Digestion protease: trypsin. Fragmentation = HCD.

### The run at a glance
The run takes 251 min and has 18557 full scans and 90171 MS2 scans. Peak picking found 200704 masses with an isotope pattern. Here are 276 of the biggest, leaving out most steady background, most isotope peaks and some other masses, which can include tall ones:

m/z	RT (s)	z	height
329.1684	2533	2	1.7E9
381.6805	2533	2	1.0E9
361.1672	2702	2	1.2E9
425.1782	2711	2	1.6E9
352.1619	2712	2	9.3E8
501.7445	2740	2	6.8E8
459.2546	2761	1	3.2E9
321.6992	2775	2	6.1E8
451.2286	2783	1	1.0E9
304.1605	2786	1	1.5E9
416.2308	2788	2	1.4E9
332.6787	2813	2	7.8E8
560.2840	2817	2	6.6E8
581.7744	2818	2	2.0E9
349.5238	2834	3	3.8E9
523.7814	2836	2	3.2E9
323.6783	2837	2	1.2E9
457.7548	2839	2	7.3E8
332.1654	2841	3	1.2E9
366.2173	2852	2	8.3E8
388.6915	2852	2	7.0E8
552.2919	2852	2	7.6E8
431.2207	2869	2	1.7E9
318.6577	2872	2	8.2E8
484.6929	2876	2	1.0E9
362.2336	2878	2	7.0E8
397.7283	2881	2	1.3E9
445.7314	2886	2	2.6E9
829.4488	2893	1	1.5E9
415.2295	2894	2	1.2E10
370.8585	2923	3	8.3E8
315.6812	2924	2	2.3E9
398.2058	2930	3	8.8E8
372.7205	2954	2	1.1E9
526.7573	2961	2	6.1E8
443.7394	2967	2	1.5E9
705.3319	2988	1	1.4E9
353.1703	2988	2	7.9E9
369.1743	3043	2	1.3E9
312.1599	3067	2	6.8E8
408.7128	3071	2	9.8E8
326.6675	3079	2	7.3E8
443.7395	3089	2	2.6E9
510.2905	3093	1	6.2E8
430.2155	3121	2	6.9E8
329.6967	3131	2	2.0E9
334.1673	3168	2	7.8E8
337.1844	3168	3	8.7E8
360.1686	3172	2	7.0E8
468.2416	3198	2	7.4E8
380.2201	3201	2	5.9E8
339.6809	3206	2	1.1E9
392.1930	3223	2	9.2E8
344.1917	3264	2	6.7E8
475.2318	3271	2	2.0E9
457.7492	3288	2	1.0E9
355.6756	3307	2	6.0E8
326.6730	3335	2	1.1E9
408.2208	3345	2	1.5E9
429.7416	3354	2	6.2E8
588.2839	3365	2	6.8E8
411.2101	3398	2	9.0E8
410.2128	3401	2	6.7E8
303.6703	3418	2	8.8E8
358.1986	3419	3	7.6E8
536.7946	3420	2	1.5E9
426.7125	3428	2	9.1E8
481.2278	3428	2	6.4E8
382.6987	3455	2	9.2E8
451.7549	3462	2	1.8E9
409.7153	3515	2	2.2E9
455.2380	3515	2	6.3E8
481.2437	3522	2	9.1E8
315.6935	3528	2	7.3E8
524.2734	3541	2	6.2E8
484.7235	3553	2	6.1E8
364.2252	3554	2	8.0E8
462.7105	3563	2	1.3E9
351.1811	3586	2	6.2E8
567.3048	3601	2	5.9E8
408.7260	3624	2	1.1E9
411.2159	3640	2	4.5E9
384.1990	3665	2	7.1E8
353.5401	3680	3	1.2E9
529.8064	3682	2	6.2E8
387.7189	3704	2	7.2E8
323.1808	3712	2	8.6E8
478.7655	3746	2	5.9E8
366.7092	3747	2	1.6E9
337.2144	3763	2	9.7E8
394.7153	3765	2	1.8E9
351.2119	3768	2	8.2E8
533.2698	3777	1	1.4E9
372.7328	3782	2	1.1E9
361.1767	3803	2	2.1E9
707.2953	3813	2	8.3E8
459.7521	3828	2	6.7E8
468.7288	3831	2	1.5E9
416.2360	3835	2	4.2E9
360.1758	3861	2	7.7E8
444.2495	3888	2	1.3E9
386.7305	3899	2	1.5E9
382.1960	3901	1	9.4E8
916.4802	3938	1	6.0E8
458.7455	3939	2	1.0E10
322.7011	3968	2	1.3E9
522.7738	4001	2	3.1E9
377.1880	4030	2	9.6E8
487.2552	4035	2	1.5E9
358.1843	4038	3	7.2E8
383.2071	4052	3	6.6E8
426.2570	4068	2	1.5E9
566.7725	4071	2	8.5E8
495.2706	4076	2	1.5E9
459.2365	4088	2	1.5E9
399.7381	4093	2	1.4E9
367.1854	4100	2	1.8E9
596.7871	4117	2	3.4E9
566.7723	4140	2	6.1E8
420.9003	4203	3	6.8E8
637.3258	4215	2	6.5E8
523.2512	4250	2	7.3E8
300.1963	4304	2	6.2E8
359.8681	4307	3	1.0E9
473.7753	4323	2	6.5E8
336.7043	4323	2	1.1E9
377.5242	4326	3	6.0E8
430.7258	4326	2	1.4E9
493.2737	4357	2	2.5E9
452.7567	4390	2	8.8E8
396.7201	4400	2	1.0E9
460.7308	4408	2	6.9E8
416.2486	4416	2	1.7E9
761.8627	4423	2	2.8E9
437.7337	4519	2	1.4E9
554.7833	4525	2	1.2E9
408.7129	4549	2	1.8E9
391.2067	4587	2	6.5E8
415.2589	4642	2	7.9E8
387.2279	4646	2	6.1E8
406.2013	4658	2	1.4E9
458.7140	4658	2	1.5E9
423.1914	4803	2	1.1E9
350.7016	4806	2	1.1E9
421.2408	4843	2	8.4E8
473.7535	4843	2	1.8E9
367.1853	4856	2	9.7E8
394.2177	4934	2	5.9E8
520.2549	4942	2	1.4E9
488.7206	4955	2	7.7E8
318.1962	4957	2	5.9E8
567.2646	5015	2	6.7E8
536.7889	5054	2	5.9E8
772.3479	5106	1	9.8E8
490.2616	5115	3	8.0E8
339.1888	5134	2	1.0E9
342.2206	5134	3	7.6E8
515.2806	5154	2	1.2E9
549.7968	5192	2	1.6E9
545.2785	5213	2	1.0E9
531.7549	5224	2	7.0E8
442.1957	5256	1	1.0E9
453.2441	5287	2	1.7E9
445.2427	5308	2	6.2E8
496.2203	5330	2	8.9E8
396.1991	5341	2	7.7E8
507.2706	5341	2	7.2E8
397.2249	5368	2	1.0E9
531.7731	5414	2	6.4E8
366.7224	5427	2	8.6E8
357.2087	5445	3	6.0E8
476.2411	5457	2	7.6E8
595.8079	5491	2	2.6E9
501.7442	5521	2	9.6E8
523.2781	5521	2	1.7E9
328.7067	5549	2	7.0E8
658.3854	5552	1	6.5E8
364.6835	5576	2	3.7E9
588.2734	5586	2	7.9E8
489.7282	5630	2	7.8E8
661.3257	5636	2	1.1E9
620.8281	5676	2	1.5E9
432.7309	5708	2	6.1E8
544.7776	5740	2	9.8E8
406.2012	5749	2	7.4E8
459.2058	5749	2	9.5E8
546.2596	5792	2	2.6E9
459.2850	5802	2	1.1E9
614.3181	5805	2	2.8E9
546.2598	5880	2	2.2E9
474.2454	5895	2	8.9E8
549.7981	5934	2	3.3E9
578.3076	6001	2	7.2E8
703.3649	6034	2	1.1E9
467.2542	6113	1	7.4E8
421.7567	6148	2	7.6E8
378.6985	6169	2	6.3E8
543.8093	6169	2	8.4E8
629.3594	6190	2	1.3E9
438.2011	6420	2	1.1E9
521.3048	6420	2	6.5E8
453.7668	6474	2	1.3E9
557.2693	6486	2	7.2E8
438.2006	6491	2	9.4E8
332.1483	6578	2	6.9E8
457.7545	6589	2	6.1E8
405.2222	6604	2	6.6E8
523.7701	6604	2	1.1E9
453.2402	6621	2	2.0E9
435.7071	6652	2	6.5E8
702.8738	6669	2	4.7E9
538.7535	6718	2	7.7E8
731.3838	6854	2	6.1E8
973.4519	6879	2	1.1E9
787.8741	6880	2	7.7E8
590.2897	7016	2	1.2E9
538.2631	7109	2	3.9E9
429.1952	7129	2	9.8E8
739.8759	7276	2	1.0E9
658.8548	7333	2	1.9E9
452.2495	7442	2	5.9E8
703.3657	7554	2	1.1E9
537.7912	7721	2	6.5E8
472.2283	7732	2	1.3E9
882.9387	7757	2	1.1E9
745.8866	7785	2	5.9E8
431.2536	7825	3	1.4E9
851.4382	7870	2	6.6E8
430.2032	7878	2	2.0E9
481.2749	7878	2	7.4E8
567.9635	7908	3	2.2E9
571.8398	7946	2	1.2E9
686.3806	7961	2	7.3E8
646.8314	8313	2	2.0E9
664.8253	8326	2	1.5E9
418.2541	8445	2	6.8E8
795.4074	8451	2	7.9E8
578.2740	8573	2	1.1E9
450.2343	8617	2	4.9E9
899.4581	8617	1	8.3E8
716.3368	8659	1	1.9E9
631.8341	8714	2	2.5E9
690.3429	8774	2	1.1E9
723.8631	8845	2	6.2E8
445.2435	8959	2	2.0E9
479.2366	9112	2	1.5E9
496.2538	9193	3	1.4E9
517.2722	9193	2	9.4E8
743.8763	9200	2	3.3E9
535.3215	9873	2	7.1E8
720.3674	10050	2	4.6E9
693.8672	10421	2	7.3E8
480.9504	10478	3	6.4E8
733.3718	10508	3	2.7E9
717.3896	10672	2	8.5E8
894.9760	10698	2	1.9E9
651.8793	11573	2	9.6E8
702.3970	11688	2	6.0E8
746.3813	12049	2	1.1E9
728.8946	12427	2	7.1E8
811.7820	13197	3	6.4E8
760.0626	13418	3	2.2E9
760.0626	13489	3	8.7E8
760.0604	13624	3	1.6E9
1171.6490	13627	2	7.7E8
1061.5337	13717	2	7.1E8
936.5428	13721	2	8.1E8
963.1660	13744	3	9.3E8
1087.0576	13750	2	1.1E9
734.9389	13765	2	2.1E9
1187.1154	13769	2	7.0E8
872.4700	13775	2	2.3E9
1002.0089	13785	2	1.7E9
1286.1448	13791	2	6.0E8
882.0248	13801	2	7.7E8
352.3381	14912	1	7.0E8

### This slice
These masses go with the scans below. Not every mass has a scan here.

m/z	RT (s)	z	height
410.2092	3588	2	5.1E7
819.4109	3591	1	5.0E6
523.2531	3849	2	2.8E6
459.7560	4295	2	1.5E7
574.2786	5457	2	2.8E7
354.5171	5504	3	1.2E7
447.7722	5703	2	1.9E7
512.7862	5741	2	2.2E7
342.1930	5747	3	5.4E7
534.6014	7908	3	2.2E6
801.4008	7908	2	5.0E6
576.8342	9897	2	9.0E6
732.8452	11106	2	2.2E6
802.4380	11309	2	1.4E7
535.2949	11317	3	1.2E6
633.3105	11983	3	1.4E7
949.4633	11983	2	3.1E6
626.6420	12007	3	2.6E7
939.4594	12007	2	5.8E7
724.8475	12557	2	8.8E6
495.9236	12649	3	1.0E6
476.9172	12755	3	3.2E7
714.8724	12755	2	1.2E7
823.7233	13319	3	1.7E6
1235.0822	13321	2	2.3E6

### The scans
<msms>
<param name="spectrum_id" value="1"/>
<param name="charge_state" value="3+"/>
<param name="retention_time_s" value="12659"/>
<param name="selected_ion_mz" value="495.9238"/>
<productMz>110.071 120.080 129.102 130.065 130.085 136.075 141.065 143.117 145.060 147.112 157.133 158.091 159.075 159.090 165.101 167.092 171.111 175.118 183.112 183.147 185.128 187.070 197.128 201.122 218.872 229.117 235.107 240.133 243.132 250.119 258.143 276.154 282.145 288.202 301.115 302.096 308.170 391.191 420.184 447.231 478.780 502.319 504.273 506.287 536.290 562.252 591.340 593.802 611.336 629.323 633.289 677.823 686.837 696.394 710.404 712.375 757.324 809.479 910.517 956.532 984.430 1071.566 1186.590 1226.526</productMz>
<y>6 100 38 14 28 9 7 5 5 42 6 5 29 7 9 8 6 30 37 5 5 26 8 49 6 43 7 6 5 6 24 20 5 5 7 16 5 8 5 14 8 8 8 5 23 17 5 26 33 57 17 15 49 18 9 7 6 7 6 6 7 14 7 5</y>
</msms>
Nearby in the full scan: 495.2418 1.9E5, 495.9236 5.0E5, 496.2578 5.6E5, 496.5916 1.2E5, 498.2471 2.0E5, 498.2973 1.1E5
Labelled peaks:
120.08: immonium F
629.32: y10(2+)
686.84: y11(2+)
201.12: a2
229.12: b2
147.11: y1
129.10: y1-H2O
159.08: DA-CO internal
130.09: y1-NH3
187.07: DA internal
593.80: y9(2+)
258.14: y2-H2O
536.29: y8(2+)
276.15: y2
696.39: y5
302.10: DAD internal
677.82: y11-H2O(2+)
130.07: y2-NH3(2+)
1071.57: y8
502.32: y4
478.78: y7(2+)
1186.59: y9
809.48: y6
984.43: b8
956.53: y7
110.07: immonium H
243.13: IE internal
282.15: b3-H2O
308.17: LH(cam) internal
Best hit: LDADDFLH(cam)IIEK
Confidence: 90%
Alternatives: none found

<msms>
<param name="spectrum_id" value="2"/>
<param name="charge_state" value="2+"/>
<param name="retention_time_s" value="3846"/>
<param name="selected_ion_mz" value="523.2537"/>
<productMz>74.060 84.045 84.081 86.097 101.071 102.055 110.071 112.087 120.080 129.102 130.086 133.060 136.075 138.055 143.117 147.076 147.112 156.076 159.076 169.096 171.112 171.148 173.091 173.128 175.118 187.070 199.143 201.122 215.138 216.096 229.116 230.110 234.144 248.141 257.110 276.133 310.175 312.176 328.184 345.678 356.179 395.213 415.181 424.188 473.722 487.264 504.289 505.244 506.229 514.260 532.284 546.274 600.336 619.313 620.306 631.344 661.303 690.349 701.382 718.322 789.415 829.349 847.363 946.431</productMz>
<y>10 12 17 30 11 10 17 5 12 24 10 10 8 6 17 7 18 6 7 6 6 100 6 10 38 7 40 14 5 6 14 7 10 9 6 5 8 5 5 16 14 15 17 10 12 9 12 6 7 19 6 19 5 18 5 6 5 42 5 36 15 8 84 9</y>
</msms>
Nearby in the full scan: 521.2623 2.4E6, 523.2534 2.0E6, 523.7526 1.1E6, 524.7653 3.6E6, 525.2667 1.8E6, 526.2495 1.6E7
Labelled peaks:
171.15: a2
847.36: y7
199.14: b2
175.12: y1
718.32: y6
546.27: y4
415.18: y7-H2O(2+)
110.07: immonium H
201.12: VE-CO internal
229.12: VE internal
473.72: y8(2+)
84.05: immonium E-H2O
120.08: immonium F
424.19: y7(2+)
102.06: immonium E
946.43: y8
829.35: y7-H2O
310.18: b3-H2O
187.07: EG internal
159.08: EG-CO internal
312.18: y2
112.09: immonium R-NH3
328.18: b3
661.30: y5
Best hit: VVEGDSFHR
Confidence: 99%
Alternatives: none found

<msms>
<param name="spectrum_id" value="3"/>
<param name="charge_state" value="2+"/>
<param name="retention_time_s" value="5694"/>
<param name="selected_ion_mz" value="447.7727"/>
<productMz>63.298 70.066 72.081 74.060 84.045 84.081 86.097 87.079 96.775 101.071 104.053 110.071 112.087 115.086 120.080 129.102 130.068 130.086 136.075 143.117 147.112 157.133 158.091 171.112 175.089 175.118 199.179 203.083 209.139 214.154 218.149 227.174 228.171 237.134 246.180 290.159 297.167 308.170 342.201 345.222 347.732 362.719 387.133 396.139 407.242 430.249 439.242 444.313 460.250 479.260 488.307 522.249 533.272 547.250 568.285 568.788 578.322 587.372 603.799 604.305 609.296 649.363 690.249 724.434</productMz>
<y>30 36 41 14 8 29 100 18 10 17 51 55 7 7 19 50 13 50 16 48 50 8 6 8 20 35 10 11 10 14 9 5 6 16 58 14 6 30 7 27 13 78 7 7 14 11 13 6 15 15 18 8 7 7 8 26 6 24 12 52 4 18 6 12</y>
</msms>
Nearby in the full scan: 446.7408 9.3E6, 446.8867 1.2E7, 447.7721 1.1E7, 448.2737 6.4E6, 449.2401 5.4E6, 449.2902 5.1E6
Labelled peaks:
86.10: immonium L/I
362.72: y6(2+)
246.18: y2
110.07: immonium H
130.09: y1-NH3
147.11: y1
129.10: y1-H2O
143.12: a2
72.08: immonium V
308.17: b3
84.08: immonium K-NH3
587.37: y5
488.31: y4
649.36: b6
237.13: HV internal
479.26: HVLE internal
290.16: b3-H2O
407.24: b4
724.43: y6
209.14: HV-CO internal
84.05: immonium E-H2O
171.11: b2
342.20: VLE internal
228.17: y2-H2O
Best hit: GIHVLEVK
Confidence: 99%
Alternatives: none found

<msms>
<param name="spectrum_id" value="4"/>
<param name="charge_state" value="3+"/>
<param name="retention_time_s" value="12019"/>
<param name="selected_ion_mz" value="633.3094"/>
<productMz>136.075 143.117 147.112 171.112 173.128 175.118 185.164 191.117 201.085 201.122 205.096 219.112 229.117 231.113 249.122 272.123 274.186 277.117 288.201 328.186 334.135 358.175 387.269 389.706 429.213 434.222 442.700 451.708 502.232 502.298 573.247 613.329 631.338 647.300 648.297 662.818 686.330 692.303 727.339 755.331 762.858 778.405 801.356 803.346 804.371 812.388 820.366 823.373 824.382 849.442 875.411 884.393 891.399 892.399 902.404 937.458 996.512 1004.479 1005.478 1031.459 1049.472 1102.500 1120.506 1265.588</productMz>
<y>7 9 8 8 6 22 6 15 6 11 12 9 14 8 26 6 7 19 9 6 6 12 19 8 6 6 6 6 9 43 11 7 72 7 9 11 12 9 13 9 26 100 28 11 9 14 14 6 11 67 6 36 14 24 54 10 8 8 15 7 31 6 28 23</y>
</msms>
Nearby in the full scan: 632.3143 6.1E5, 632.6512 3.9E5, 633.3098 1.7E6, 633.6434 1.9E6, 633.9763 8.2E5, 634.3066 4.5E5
Labelled peaks:
778.41: y6
631.34: y5
849.44: y7
902.40: b8
502.30: y4
884.39: b8-H2O
1049.47: b9
801.36: b7
1120.51: b10
249.12: TF internal
175.12: y1
387.27: y3
277.12: FE internal
191.12: FA-CO internal
229.12: LD internal
686.33: b6
201.12: LD-CO internal
573.25: b5
219.11: FA internal
231.11: TF-H2O internal
996.51: y8
389.71: y6(2+)
274.19: y2
613.33: y5-H2O
1031.46: b9-H2O
1102.50: b10-H2O
451.71: b8(2+)
328.19: DLV internal
442.70: b8-H2O(2+)
Best hit: KGEEELDTFAFEDLVR
Confidence: 99%
Alternatives: none found

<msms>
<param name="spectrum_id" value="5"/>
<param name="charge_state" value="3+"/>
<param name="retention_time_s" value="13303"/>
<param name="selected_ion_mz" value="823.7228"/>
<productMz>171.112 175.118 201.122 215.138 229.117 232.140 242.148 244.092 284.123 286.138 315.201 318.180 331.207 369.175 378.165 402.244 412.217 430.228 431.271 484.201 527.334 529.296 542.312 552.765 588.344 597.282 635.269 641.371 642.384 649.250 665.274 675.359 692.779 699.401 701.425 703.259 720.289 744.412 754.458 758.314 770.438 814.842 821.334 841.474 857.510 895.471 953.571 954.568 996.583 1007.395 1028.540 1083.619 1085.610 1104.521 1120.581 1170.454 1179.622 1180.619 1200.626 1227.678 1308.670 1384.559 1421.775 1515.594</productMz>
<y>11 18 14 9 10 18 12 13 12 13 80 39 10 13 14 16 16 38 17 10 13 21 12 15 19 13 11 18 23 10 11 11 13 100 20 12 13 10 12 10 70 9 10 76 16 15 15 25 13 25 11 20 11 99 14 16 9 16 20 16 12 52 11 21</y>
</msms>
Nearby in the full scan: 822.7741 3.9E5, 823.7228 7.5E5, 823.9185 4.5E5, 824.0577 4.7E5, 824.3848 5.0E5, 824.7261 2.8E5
Labelled peaks:
699.40: y7
1104.52: y22-H2O(2+)
315.20: y3
841.47: y9
770.44: y8
1384.56: b13
430.23: y4
1007.40: b10
954.57: y10
642.38: y6
529.30: y5
1515.59: b14
1200.63: y12
1170.45: b11
412.22: y4-H2O
378.17: YVD internal
201.12: y2-NH3
244.09: b2
720.29: b7
284.12: DPA internal
703.26: b7-NH3
242.15: AGI internal
171.11: GI internal
1085.61: y11
649.25: b6
821.33: b8
Best hit: NEGYNAATGEYVDMLAAGIVDPAK
Confidence: 99%
Alternatives: none found

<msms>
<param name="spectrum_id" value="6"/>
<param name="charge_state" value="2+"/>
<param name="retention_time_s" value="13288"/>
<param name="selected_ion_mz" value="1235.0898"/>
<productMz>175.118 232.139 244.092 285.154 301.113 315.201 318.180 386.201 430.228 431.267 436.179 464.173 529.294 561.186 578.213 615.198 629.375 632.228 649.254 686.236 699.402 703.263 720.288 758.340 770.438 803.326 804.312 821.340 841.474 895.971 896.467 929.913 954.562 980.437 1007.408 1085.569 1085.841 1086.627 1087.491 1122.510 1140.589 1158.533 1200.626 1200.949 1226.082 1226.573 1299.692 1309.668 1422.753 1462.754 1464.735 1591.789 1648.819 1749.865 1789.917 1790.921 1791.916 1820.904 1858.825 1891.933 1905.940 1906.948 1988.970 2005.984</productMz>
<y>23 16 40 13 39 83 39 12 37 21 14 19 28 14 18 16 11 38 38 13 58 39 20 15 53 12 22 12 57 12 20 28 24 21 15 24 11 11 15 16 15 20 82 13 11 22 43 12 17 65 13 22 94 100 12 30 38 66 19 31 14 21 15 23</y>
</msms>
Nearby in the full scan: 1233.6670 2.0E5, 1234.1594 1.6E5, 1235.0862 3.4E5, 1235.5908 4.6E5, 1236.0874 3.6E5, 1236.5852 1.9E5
Same neutral mass as scan 5, in a different charge state and at about the same time. Shared peaks include that scan's y3, y4, y5, y7, y8, y9, y10 and y12.
Labelled peaks:
1749.87: y17
1648.82: y16
315.20: y3
1200.63: y12
1820.90: y18
1462.75: y14
699.40: y7
841.47: y9
770.44: y8
1299.69: y13
244.09: b2
301.11: b3
703.26: b7-NH3
632.23: b6-NH3
649.25: b6
430.23: y4
1891.93: y19
529.29: y5
954.56: y10
2005.98: y20
1226.57: precursor-NH3(2+)
1591.79: y15
804.31: b8-NH3
720.29: b7
464.17: b4
578.21: b5
1988.97: y20-NH3
1007.41: b10
436.18: a4
561.19: b5-NH3
821.34: b8
803.33: b8-H2O
1226.08: precursor-H2O(2+)
Best hit: NEGYNAATGEYVDMLAAGIVDPAK
Confidence: 90%
Alternatives: none found

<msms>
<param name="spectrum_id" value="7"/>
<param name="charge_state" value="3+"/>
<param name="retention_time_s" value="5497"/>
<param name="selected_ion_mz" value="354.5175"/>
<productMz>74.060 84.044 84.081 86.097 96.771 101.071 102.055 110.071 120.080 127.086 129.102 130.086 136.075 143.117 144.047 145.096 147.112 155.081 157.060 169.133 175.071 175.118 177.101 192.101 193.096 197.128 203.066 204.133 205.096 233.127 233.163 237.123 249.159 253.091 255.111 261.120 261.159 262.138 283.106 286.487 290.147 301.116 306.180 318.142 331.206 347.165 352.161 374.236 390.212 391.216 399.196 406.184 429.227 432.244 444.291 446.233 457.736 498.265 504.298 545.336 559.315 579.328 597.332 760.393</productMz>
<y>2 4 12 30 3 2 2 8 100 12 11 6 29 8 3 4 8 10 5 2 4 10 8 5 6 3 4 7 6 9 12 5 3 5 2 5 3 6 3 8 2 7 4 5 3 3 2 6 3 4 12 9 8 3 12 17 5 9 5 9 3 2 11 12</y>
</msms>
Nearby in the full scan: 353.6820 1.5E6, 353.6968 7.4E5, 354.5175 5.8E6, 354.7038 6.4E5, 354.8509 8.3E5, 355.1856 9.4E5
Labelled peaks:
120.08: immonium F
136.08: immonium Y
399.20: y3
127.09: GP-CO internal
760.39: y6
84.08: immonium K-NH3
597.33: y5
129.10: y1-H2O
155.08: GP internal
233.13: PY-CO internal
498.27: y4
177.10: a2
429.23: y7(2+)
147.11: y1
286.49: y7(3+)
110.07: immonium H
262.14: y2
130.09: y1-NH3
205.10: b2
253.09: HD internal
318.14: GPY internal
457.74: y8(2+)
261.12: PY internal
74.06: y1(2+)
352.16: VHD internal
Best hit: FGPYVVHDK
Confidence: 99%
Alternatives: none found

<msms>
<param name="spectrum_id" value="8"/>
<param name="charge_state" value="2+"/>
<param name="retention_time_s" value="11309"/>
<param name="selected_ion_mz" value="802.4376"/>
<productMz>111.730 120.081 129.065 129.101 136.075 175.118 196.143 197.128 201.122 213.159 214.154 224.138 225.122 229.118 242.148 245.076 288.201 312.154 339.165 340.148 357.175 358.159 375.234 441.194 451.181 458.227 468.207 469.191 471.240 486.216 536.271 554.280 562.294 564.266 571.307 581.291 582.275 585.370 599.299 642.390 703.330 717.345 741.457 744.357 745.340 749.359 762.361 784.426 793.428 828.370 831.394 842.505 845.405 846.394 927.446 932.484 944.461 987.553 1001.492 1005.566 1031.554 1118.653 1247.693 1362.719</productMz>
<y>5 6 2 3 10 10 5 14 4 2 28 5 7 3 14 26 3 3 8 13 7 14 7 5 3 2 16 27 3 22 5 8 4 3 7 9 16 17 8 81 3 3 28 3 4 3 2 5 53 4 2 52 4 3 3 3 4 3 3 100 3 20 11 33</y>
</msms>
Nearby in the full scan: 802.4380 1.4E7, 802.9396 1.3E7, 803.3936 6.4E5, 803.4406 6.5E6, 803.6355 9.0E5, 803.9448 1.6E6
Labelled peaks:
1005.57: y9
642.39: y6
793.43: precursor-H2O(2+)
842.51: y8
1362.72: y12
741.46: y7
214.15: a2
469.19: b4-NH3
245.08: DE internal
486.22: b4
1118.65: y10
585.37: y5
582.28: b5-NH3
468.21: b4-H2O
242.15: b2
358.16: LDE internal
340.15: b3-NH3
1247.69: y11
136.08: immonium Y
175.12: y1
581.29: b5-H2O
599.30: b5
339.17: b3-H2O
375.23: y3
571.31: a5
225.12: b2-NH3
357.18: b3
224.14: b2-H2O
201.12: TV internal
845.41: b7-H2O
944.46: b8-H2O
745.34: b6-NH3
987.55: y9-H2O
1001.49: b9-H2O
288.20: y2
229.12: LD internal
471.24: LDEI internal
744.36: b6-H2O
762.36: b6
Best hit: QLDEIYTVGPISIR
Confidence: 99%
Alternatives: none found

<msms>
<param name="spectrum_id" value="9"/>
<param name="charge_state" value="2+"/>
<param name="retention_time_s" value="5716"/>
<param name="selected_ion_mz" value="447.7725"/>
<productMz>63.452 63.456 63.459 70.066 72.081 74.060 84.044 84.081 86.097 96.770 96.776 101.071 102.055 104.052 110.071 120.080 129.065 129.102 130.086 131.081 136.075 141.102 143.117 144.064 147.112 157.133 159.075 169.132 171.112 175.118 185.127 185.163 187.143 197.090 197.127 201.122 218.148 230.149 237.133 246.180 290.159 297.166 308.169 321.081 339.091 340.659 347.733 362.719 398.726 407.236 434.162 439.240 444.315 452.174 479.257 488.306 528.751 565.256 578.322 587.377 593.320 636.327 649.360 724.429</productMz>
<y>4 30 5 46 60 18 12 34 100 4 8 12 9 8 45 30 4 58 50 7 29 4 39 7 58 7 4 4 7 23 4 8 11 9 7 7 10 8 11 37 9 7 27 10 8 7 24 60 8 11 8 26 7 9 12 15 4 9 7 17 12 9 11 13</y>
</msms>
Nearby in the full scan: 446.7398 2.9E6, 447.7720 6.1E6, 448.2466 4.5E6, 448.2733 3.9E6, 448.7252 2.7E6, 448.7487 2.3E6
Same precursor as scan 3 and at about the same time. Recurring here: that scan's b4, b6, y1, y2, y4, y5, y6 and y6(2+).
Labelled peaks:
86.10: immonium L/I
72.08: immonium V
362.72: y6(2+)
129.10: y1-H2O
147.11: y1
130.09: y1-NH3
110.07: immonium H
143.12: a2
246.18: y2
84.08: immonium K-NH3
308.17: b3
587.38: y5
488.31: y4
724.43: y6
479.26: HVLE internal
84.04: immonium E-H2O
237.13: HV internal
407.24: b4
649.36: b6
102.06: immonium E
290.16: b3-H2O
171.11: b2
Best hit: GIHVLEVK
Confidence: 99%
Alternatives: none found

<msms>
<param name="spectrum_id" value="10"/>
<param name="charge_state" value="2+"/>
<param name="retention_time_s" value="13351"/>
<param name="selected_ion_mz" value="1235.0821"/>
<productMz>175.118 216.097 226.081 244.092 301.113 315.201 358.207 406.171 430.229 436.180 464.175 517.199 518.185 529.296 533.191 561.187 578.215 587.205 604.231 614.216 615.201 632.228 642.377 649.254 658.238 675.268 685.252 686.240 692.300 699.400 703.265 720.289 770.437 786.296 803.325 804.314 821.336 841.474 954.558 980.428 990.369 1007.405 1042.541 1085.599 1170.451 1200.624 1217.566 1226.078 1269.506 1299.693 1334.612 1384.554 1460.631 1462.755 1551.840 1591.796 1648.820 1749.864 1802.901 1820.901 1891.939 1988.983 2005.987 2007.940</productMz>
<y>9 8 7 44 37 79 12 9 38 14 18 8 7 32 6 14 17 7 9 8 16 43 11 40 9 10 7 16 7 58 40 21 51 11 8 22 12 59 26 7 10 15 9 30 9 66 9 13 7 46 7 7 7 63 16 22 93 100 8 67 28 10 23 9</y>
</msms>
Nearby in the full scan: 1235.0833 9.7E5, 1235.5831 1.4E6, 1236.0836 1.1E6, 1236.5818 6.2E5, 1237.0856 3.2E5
The same neutral mass as scan 5, in a different charge state. Recurring here: scan 5's y5, y6, y7, y8, y9, y10, y11 and y12.
Labelled peaks:
1749.86: y17
1648.82: y16
315.20: y3
1820.90: y18
1200.62: y12
1462.76: y14
841.47: y9
699.40: y7
770.44: y8
1299.69: y13
244.09: b2
632.23: b6-NH3
649.25: b6
703.27: b7-NH3
430.23: y4
301.11: b3
529.30: y5
1085.60: y11
1891.94: y19
954.56: y10
2005.99: y20
1591.80: y15
804.31: b8-NH3
720.29: b7
464.18: b4
578.22: b5
1007.41: b10
436.18: a4
561.19: b5-NH3
1226.08: precursor-H2O(2+)
821.34: b8
642.38: y6
990.37: b10-NH3
406.17: GYNA internal
803.33: b8-H2O
1802.90: y18-H2O
216.10: a2
1384.55: b13
226.08: b2-H2O
692.30: a7
Best hit: NEGYNAATGEYVDMLAAGIVDPAK
Confidence: 99%
Alternatives: none found

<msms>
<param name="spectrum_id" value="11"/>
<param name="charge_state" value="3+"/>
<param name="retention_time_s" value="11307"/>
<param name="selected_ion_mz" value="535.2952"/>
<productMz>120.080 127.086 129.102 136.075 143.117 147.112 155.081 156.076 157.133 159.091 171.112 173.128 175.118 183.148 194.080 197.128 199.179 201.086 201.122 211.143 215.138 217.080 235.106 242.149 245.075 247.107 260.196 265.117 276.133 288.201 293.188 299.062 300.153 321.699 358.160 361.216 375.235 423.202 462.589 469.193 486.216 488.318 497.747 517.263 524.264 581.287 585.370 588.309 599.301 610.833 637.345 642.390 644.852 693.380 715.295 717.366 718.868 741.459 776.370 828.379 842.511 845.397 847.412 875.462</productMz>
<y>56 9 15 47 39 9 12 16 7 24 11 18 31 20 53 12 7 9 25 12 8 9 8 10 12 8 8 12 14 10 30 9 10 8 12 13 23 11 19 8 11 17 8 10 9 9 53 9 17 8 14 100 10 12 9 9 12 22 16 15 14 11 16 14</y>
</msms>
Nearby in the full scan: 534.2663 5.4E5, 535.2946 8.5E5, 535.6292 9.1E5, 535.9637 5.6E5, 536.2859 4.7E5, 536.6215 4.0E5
Same neutral mass as scan 8, at another charge and at about the same time. The peaks in common include that scan's b5, y1, y2, y3, y5, y6, y7 and y8.
Labelled peaks:
642.39: y6
585.37: y5
136.08: immonium Y
175.12: y1
293.19: y5(2+)
375.24: y3
741.46: y7
488.32: y4
599.30: b5
842.51: y8
358.16: LDE internal
845.40: b7-H2O
486.22: b4
242.15: b2
288.20: y2
581.29: b5-H2O
469.19: b4-NH3
321.70: y6(2+)
Best hit: QLDEIYTVGPISIR
Confidence: 99%
Alternatives: none found

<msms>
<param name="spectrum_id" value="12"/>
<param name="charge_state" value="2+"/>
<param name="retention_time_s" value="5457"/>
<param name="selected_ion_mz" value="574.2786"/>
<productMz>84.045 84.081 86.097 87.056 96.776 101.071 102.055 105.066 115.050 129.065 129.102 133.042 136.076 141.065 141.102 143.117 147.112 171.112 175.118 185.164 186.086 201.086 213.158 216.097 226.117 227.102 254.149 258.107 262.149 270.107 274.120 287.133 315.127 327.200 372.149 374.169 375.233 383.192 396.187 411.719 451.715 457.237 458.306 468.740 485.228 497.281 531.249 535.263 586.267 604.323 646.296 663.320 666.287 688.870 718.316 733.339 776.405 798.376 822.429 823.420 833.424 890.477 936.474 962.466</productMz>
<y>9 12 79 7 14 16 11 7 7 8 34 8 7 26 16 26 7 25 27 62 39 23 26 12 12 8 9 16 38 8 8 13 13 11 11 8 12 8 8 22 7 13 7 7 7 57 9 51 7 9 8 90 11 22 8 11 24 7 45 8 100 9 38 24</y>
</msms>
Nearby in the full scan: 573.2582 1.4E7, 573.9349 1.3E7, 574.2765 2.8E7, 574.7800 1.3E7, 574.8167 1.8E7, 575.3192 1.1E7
Labelled peaks:
833.42: y7
663.32: y5
86.10: immonium L/I
535.26: y4
186.09: b3
262.15: y2
175.12: y1
143.12: GI-CO internal
171.11: GI internal
776.41: y6
962.47: y8
201.09: AE internal
101.07: immonium Q
258.11: GAE internal
315.13: b4
457.24: a6
287.13: a4
375.23: y3
372.15: b5
102.06: immonium E
84.05: immonium E-H2O
646.30: y5-NH3
129.07: GA internal
274.12: C(cam)L internal
133.04: immonium C(cam)
87.06: a2
115.05: b2
485.23: b6
Best hit: GGAEGIQC(cam)LSR
Confidence: 99%
Alternatives: none found

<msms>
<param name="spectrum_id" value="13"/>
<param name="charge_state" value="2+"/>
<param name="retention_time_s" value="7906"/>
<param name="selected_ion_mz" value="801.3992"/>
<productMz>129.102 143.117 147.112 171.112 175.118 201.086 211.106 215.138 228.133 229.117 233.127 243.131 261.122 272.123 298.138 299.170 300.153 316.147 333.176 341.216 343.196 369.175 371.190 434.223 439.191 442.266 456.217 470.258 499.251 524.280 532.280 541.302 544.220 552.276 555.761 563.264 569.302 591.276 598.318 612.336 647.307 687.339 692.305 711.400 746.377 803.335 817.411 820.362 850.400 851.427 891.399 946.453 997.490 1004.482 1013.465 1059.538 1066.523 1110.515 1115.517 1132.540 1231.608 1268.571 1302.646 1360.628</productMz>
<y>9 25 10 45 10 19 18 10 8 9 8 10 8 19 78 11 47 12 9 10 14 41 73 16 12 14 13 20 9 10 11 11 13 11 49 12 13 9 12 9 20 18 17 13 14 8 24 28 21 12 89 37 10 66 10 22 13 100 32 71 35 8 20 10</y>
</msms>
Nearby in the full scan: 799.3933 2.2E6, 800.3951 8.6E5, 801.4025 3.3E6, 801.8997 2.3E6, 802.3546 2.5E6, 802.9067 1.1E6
Labelled peaks:
891.40: y8
371.19: b4
1132.54: y10
1004.48: y9
300.15: b3
171.11: b2
1231.61: y11
1115.52: y10-NH3
820.36: y7
143.12: a2
1302.65: y12
470.26: b5
201.09: AE internal
272.12: AEA internal
692.31: y6
434.22: y4
442.27: a5
343.20: a4
711.40: b7
563.26: y5
316.15: y3-NH3
598.32: b6
299.17: AVQ internal
341.22: VQL internal
147.11: y1
129.10: y1-H2O
333.18: y3
803.34: y7-NH3
228.13: VQ internal
Best hit: VAEAVQLAQEETGEK
Confidence: 99%
Alternatives: none found

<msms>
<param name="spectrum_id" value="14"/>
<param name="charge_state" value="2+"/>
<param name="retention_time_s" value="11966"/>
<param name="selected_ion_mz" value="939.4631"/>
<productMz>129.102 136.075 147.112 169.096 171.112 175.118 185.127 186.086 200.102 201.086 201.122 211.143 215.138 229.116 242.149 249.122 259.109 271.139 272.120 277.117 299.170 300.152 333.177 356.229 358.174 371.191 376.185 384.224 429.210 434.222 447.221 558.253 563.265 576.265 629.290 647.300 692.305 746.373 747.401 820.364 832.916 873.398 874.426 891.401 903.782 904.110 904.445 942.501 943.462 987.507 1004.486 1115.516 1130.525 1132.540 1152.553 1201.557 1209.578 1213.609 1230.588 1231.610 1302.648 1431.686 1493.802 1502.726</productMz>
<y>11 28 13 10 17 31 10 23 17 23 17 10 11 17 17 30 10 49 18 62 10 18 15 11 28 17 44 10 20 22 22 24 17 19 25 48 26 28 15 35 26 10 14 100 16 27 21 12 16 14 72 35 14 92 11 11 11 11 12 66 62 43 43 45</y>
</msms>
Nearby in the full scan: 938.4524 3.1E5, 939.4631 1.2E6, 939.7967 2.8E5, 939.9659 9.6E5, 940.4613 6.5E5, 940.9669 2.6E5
Compared with scan 13, this peptide measures about 276.13 Da heavier. Recurring here: scan 13's y5, y6, y7, y8, y9, y10, y11 and y12. Moved by the same mass: that scan's b5 to 746.37 (b7 here), b6 to 874.43 (b8 here), b7 to 987.51 (b9 here).
Labelled peaks:
891.40: y8
1132.54: y10
1004.49: y9
1231.61: y11
1302.65: y12
277.12: b2
647.30: b6
1502.73: y14
376.19: b3
1431.69: y13
1115.52: y10-NH3
820.36: y7
249.12: a2
358.17: b3-H2O
746.37: b7
692.31: y6
629.29: b6-H2O
558.25: b5-H2O
201.09: AE internal
434.22: y4
447.22: b4
429.21: b4-H2O
576.27: b5
272.12: AEA internal
300.15: VAE internal
242.15: QL internal
200.10: AQ internal
171.11: VA internal
371.19: VAEA internal
563.27: y5
333.18: y3
874.43: b8
987.51: b9
147.11: y1
129.10: y1-H2O
1213.61: y11-H2O
299.17: AVQ internal
259.11: b2-H2O
873.40: y8-H2O
185.13: LA internal
Best hit: EFVAEAVQLAQEETGEK
Confidence: 90%
Alternatives: none found

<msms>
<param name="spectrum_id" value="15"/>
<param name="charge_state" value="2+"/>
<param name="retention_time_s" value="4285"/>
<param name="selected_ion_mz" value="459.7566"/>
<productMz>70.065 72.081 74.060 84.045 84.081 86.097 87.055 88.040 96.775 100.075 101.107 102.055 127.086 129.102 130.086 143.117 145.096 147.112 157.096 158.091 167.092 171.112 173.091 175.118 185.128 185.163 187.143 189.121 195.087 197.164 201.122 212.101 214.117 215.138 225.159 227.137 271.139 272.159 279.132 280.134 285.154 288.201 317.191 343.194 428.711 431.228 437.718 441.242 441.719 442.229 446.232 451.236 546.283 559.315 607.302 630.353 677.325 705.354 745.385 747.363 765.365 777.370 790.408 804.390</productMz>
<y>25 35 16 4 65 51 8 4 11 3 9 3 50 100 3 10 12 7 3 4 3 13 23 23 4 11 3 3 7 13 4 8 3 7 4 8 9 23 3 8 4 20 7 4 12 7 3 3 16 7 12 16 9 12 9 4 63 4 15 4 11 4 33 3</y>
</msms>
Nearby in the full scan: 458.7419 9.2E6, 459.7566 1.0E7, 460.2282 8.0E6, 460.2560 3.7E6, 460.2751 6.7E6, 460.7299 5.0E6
Labelled peaks:
84.08: immonium K-NH3
677.33: y5
86.10: immonium L/I
790.41: y6
175.12: y1
288.20: y2
451.24: precursor-NH3(2+)
546.28: y4
101.11: a1
158.09: y1-NH3
225.16: b2-NH3
84.05: immonium E-H2O
102.06: immonium E
Best hit: KIMEEIR
Confidence: 90%
Alternatives: none found

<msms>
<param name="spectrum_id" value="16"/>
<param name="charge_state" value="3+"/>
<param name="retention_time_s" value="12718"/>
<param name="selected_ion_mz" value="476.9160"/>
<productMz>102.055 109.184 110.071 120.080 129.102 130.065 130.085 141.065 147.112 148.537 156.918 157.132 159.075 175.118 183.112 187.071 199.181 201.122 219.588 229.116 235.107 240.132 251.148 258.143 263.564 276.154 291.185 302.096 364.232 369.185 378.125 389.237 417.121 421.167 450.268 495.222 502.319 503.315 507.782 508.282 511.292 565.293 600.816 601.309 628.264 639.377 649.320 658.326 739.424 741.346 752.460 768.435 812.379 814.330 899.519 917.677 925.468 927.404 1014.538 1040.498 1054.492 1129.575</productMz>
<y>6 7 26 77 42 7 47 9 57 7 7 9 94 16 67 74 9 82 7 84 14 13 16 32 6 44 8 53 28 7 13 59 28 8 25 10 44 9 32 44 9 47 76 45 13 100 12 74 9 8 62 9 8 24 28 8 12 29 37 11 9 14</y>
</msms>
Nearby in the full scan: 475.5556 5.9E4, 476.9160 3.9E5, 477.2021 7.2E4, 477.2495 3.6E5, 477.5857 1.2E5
Relative to scan 1, this peptide measures about 57.02 Da lighter. The peaks in common include that scan's b2, y1, y2 and y4. Shifted by that mass, divided by the ion's charge: that scan's b8 to 927.40, y5 to 639.38, y6 to 752.46, y7 to 899.52, y7(2+) to 450.27.
Labelled peaks:
639.38: y5
159.08: DA-CO internal
229.12: b2
201.12: a2
120.08: immonium F
600.82: y10(2+)
658.33: y11(2+)
187.07: DA internal
752.46: y6
389.24: y3
147.11: y1
302.10: DAD internal
565.29: y9(2+)
130.09: y1-NH3
276.15: y2
502.32: y4
129.10: y1-H2O
507.78: y8(2+)
258.14: y2-H2O
927.40: b8
364.23: LHI internal
417.12: DADD internal
899.52: y7
110.07: immonium H
450.27: y7(2+)
251.15: LH internal
1129.58: y9
378.13: DDF internal
649.32: y11-H2O(2+)
1040.50: b9
130.07: y2-NH3(2+)
102.06: immonium E
Best hit: LDADDFLHIIEK
Confidence: 99%
Alternatives: none found

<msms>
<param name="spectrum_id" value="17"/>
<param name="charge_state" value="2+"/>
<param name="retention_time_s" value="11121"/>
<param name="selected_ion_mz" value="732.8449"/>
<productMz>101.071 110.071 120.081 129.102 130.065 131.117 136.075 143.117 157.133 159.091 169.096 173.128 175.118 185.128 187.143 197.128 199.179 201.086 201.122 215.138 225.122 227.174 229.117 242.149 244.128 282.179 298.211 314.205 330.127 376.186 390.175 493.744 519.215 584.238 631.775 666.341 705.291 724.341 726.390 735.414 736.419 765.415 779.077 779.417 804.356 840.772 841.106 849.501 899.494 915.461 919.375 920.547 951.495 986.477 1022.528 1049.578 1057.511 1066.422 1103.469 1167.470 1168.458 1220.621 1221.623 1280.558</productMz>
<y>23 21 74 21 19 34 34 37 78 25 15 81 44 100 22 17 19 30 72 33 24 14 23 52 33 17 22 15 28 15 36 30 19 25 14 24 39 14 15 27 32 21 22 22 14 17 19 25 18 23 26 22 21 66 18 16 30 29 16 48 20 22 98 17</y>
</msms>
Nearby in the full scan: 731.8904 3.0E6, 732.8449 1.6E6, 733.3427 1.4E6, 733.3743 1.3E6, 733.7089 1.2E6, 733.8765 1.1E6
Labelled peaks:
185.13: b2
157.13: a2
1167.47: y9
705.29: y5
390.18: y3
136.08: immonium Y
1066.42: y8
159.09: immonium W
584.24: y9(2+)
298.21: b3
110.07: immonium H
519.22: y4
1280.56: y10
1103.47: y9-CH4SO
804.36: y6
631.78: y10-H2O(2+)
Best hit: ALLTM(ox)DVWEHAY
Confidence: 99%
Alternatives: none found

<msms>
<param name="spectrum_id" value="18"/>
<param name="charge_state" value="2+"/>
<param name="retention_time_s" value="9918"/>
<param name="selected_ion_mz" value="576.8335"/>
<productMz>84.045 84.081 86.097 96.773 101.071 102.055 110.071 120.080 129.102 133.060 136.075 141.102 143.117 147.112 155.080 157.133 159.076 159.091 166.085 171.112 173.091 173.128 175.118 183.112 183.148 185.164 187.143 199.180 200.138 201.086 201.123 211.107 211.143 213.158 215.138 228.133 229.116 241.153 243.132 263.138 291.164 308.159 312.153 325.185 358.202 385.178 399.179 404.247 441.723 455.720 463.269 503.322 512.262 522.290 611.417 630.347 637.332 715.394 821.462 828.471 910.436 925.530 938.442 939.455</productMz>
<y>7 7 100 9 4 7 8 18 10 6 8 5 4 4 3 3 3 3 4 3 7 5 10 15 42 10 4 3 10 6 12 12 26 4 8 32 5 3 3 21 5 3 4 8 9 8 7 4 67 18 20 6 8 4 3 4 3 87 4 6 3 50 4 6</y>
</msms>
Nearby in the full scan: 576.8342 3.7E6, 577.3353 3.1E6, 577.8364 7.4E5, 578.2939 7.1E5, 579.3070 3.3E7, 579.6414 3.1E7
Labelled peaks:
86.10: immonium L/I
715.39: y7
925.53: y9
183.15: PL-CO internal
228.13: b2
211.14: PL internal
463.27: y9(2+)
183.11: LS-H2O internal
211.11: b2-NH3
201.12: LS internal
200.14: a2
129.10: y1-H2O
185.16: VL-CO internal
358.20: y7(2+)
325.19: b3
84.08: immonium K-NH3
828.47: y8
173.13: LS-CO internal
291.16: y3
312.15: PDV internal
404.25: y4
147.11: y1
213.16: VL internal
522.29: PLPDV internal
308.16: b3-NH3
Best hit: LNPLPDVLSGK
Confidence: 99%
Alternatives: none found

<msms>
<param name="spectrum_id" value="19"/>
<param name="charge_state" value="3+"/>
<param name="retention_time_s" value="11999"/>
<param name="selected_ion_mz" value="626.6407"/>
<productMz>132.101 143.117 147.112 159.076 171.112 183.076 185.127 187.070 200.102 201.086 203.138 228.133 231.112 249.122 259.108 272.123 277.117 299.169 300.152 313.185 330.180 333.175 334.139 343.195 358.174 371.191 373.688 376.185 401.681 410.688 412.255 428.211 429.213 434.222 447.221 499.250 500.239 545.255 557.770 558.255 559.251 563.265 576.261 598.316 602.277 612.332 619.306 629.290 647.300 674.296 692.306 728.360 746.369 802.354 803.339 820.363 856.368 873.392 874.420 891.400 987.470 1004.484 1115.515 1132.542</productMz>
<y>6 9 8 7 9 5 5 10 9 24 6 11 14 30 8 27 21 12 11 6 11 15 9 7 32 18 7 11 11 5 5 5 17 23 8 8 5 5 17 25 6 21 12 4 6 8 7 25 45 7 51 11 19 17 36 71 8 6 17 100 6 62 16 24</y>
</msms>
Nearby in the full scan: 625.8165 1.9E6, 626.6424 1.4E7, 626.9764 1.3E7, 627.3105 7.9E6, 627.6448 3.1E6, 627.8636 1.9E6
The same neutral mass as scan 14, in a different charge state. Recurring here: scan 14's y3, y4, y5, y6, y7, y8, y9 and y10.
Labelled peaks:
891.40: y8
820.36: y7
1004.48: y9
692.31: y6
647.30: b6
803.34: y7-NH3
358.17: b3-H2O
249.12: a2
272.12: AEA internal
558.26: b5-H2O
629.29: b6-H2O
1132.54: y10
201.09: AE internal
434.22: y4
563.27: y5
277.12: b2
746.37: b7
371.19: VAEA internal
874.42: b8
557.77: y10-H2O(2+)
802.35: y7-H2O
429.21: b4-H2O
1115.52: y10-NH3
333.18: y3
299.17: AVQ internal
576.26: b5
401.68: y7-H2O(2+)
228.13: VQ internal
300.15: VAE internal
728.36: b7-H2O
376.19: b3
187.07: GE internal
200.10: AQ internal
143.12: VA-CO internal
171.11: VA internal
447.22: b4
259.11: b2-H2O
147.11: y1
674.30: y6-H2O
619.31: a6
159.08: TG internal
313.19: QLA internal
873.39: y8-H2O
545.26: y5-H2O
183.08: AE-H2O internal
428.21: EAVQ internal
412.26: AVQL internal
185.13: LA internal
410.69: y7(2+)
Best hit: EFVAEAVQLAQEETGEK
Confidence: 99%
Alternatives: none found

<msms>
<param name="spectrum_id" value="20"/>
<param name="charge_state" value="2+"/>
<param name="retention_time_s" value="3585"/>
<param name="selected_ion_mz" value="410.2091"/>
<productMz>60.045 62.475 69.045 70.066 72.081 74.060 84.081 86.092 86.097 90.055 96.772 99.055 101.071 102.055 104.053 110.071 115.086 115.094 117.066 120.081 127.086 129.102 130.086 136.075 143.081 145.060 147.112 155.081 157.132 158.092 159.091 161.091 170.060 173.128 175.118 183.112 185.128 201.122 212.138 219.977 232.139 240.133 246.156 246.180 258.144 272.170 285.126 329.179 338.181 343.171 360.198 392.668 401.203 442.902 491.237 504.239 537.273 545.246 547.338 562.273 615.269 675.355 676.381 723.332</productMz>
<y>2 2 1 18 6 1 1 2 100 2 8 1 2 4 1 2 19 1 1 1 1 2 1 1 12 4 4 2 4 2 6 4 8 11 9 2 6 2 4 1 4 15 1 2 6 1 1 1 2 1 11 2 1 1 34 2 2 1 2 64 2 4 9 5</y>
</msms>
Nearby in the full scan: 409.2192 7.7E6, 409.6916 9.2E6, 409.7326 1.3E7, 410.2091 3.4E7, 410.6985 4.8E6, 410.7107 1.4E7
Labelled peaks:
86.10: immonium L/I
562.27: y5
491.24: y4
240.13: b3-H2O
360.20: y3
173.13: SI-CO internal
175.12: y1
185.13: IA internal
258.14: b3
232.14: y2
675.36: y6
145.06: b2
157.13: IA-CO internal
338.18: y6(2+)
101.07: immonium Q
183.11: SI-H2O internal
158.09: y1-NH3
201.12: SI internal
60.05: immonium S
104.05: immonium M
401.20: precursor-H2O(2+)
545.25: y5-NH3
329.18: b4
343.17: y3-NH3
117.07: a2
Best hit: GSIAMQGR
Confidence: 99%
Alternatives: none found

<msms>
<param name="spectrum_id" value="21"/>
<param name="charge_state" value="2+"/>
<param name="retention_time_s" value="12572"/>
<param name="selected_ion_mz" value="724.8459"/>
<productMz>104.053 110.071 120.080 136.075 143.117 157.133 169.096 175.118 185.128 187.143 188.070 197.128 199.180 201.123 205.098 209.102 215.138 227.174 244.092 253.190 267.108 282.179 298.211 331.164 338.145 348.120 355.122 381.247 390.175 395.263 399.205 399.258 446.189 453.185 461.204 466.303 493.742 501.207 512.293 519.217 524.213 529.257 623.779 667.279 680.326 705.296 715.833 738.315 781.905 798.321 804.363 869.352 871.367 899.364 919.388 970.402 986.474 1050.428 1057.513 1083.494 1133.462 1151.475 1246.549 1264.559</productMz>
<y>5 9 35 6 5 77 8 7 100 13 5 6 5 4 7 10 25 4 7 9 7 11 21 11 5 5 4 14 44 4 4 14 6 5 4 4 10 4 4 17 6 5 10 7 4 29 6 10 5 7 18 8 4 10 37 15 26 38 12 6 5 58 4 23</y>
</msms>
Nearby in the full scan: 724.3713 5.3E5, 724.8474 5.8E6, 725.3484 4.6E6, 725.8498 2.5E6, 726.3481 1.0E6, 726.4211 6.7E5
Relative to scan 17, this peptide measures about 16.00 Da lighter. Shared peaks include that scan's b2, b3, y3, y4, y5 and y6. Moved by the same mass: that scan's y8 to 1050.43, y9 to 1151.48, y10 to 1264.56.
Labelled peaks:
185.13: b2
157.13: a2
1151.48: y9
390.18: y3
1050.43: y8
919.39: y7
705.30: y5
215.14: LT internal
1264.56: y10
298.21: b3
804.36: y6
519.22: y4
399.26: b4
381.25: b4-H2O
187.14: LT-CO internal
209.10: HA internal
623.78: y10-H2O(2+)
110.07: immonium H
267.11: EH internal
197.13: LT-H2O internal
136.08: immonium Y
715.83: precursor-H2O(2+)
453.19: WEH internal
348.12: TMD internal
104.05: immonium M
199.18: LL-CO internal
338.15: EHA internal
1133.46: y9-H2O
680.33: y11-H2O(2+)
501.21: y4-H2O
512.29: b5-H2O
227.17: LL internal
461.20: LTMD internal
1246.55: y10-H2O
Best hit: ALLTMDVWEHAY
Confidence: 99%
Alternatives: none found

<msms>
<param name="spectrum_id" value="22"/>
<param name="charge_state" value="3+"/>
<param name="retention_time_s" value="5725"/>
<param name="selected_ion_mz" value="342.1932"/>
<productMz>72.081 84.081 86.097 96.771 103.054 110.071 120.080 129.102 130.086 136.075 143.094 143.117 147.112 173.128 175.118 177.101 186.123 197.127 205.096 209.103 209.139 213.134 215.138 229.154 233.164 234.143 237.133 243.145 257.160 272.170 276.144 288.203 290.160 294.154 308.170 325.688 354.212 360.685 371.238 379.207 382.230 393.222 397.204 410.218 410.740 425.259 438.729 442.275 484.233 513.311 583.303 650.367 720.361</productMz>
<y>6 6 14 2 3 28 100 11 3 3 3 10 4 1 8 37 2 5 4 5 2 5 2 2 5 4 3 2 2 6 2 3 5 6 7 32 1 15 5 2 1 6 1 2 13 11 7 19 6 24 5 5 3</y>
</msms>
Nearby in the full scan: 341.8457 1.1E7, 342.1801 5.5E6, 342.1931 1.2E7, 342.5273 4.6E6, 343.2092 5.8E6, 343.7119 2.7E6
Labelled peaks:
120.08: immonium F
177.10: a2
325.69: y6(2+)
110.07: immonium H
513.31: y5
442.28: y4
86.10: immonium L/I
410.74: y8(2+)
175.12: y1
308.17: GIH internal
72.08: immonium V
393.22: IHAA internal
371.24: y3
209.10: HA internal
197.13: PV internal
650.37: y6
205.10: b2
379.21: GIHA internal
257.16: y5(2+)
186.12: y3(2+)
354.21: y3-NH3
382.23: y7(2+)
Best hit: GFGIHAAPVR
Confidence: 99%
Alternatives: none found

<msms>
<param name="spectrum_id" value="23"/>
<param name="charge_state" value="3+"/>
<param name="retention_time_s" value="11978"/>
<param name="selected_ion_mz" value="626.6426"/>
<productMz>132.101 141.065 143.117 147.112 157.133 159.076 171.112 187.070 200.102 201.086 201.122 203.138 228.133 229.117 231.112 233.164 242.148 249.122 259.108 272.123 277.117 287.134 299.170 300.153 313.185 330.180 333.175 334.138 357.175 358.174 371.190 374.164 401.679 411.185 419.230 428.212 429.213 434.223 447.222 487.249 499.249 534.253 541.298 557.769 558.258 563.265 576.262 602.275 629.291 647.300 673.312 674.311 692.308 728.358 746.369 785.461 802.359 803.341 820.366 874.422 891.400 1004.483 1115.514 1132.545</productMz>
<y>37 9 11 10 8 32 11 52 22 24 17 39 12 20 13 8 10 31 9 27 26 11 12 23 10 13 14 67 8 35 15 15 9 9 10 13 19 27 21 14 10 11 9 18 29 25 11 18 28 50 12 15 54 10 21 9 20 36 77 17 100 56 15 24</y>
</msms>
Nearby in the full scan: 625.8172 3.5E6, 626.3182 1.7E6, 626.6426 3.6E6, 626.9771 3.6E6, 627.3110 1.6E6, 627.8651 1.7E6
Same neutral mass as scan 14, at another charge and at about the same time. Shared peaks include that scan's y3, y4, y5, y6, y7, y8, y9 and y10.
Labelled peaks:
891.40: y8
820.37: y7
1004.48: y9
692.31: y6
187.07: GE internal
647.30: b6
803.34: y7-NH3
358.17: b3-H2O
159.08: TG internal
249.12: a2
558.26: b5-H2O
629.29: b6-H2O
434.22: y4
272.12: AEA internal
277.12: b2
563.27: y5
1132.55: y10
201.09: AE internal
300.15: VAE internal
200.10: AQ internal
447.22: b4
746.37: b7
802.36: y7-H2O
429.21: b4-H2O
557.77: y10-H2O(2+)
874.42: b8
371.19: VAEA internal
1115.51: y10-NH3
333.18: y3
428.21: EAVQ internal
299.17: AVQ internal
228.13: VQ internal
576.26: b5
143.12: VA-CO internal
171.11: VA internal
728.36: b7-H2O
242.15: QL internal
313.19: QLA internal
419.23: a4
147.11: y1
401.68: y7-H2O(2+)
141.07: TG-H2O internal
259.11: b2-H2O
Best hit: EFVAEAVQLAQEETGEK
Confidence: 99%
Alternatives: none found

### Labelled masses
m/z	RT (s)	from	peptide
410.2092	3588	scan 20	GSIAMQGR
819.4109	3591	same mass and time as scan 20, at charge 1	GSIAMQGR
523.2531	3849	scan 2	VVEGDSFHR
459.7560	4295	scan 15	KIMEEIR
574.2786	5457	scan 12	GGAEGIQC(cam)LSR
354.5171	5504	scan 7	FGPYVVHDK
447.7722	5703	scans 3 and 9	GIHVLEVK
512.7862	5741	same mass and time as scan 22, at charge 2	GFGIHAAPVR
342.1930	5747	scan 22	GFGIHAAPVR
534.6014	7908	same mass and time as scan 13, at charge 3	VAEAVQLAQEETGEK
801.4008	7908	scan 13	VAEAVQLAQEETGEK
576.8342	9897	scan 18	LNPLPDVLSGK
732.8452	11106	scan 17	ALLTM(ox)DVWEHAY
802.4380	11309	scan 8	QLDEIYTVGPISIR
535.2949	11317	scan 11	QLDEIYTVGPISIR
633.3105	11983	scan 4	KGEEELDTFAFEDLVR
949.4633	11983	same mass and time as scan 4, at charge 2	KGEEELDTFAFEDLVR
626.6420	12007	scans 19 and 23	EFVAEAVQLAQEETGEK
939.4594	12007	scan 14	EFVAEAVQLAQEETGEK
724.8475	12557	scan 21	ALLTMDVWEHAY
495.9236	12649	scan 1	LDADDFLH(cam)IIEK
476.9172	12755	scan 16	LDADDFLHIIEK
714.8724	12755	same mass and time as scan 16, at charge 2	LDADDFLHIIEK
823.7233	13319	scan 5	NEGYNAATGEYVDMLAAGIVDPAK
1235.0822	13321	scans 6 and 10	NEGYNAATGEYVDMLAAGIVDPAK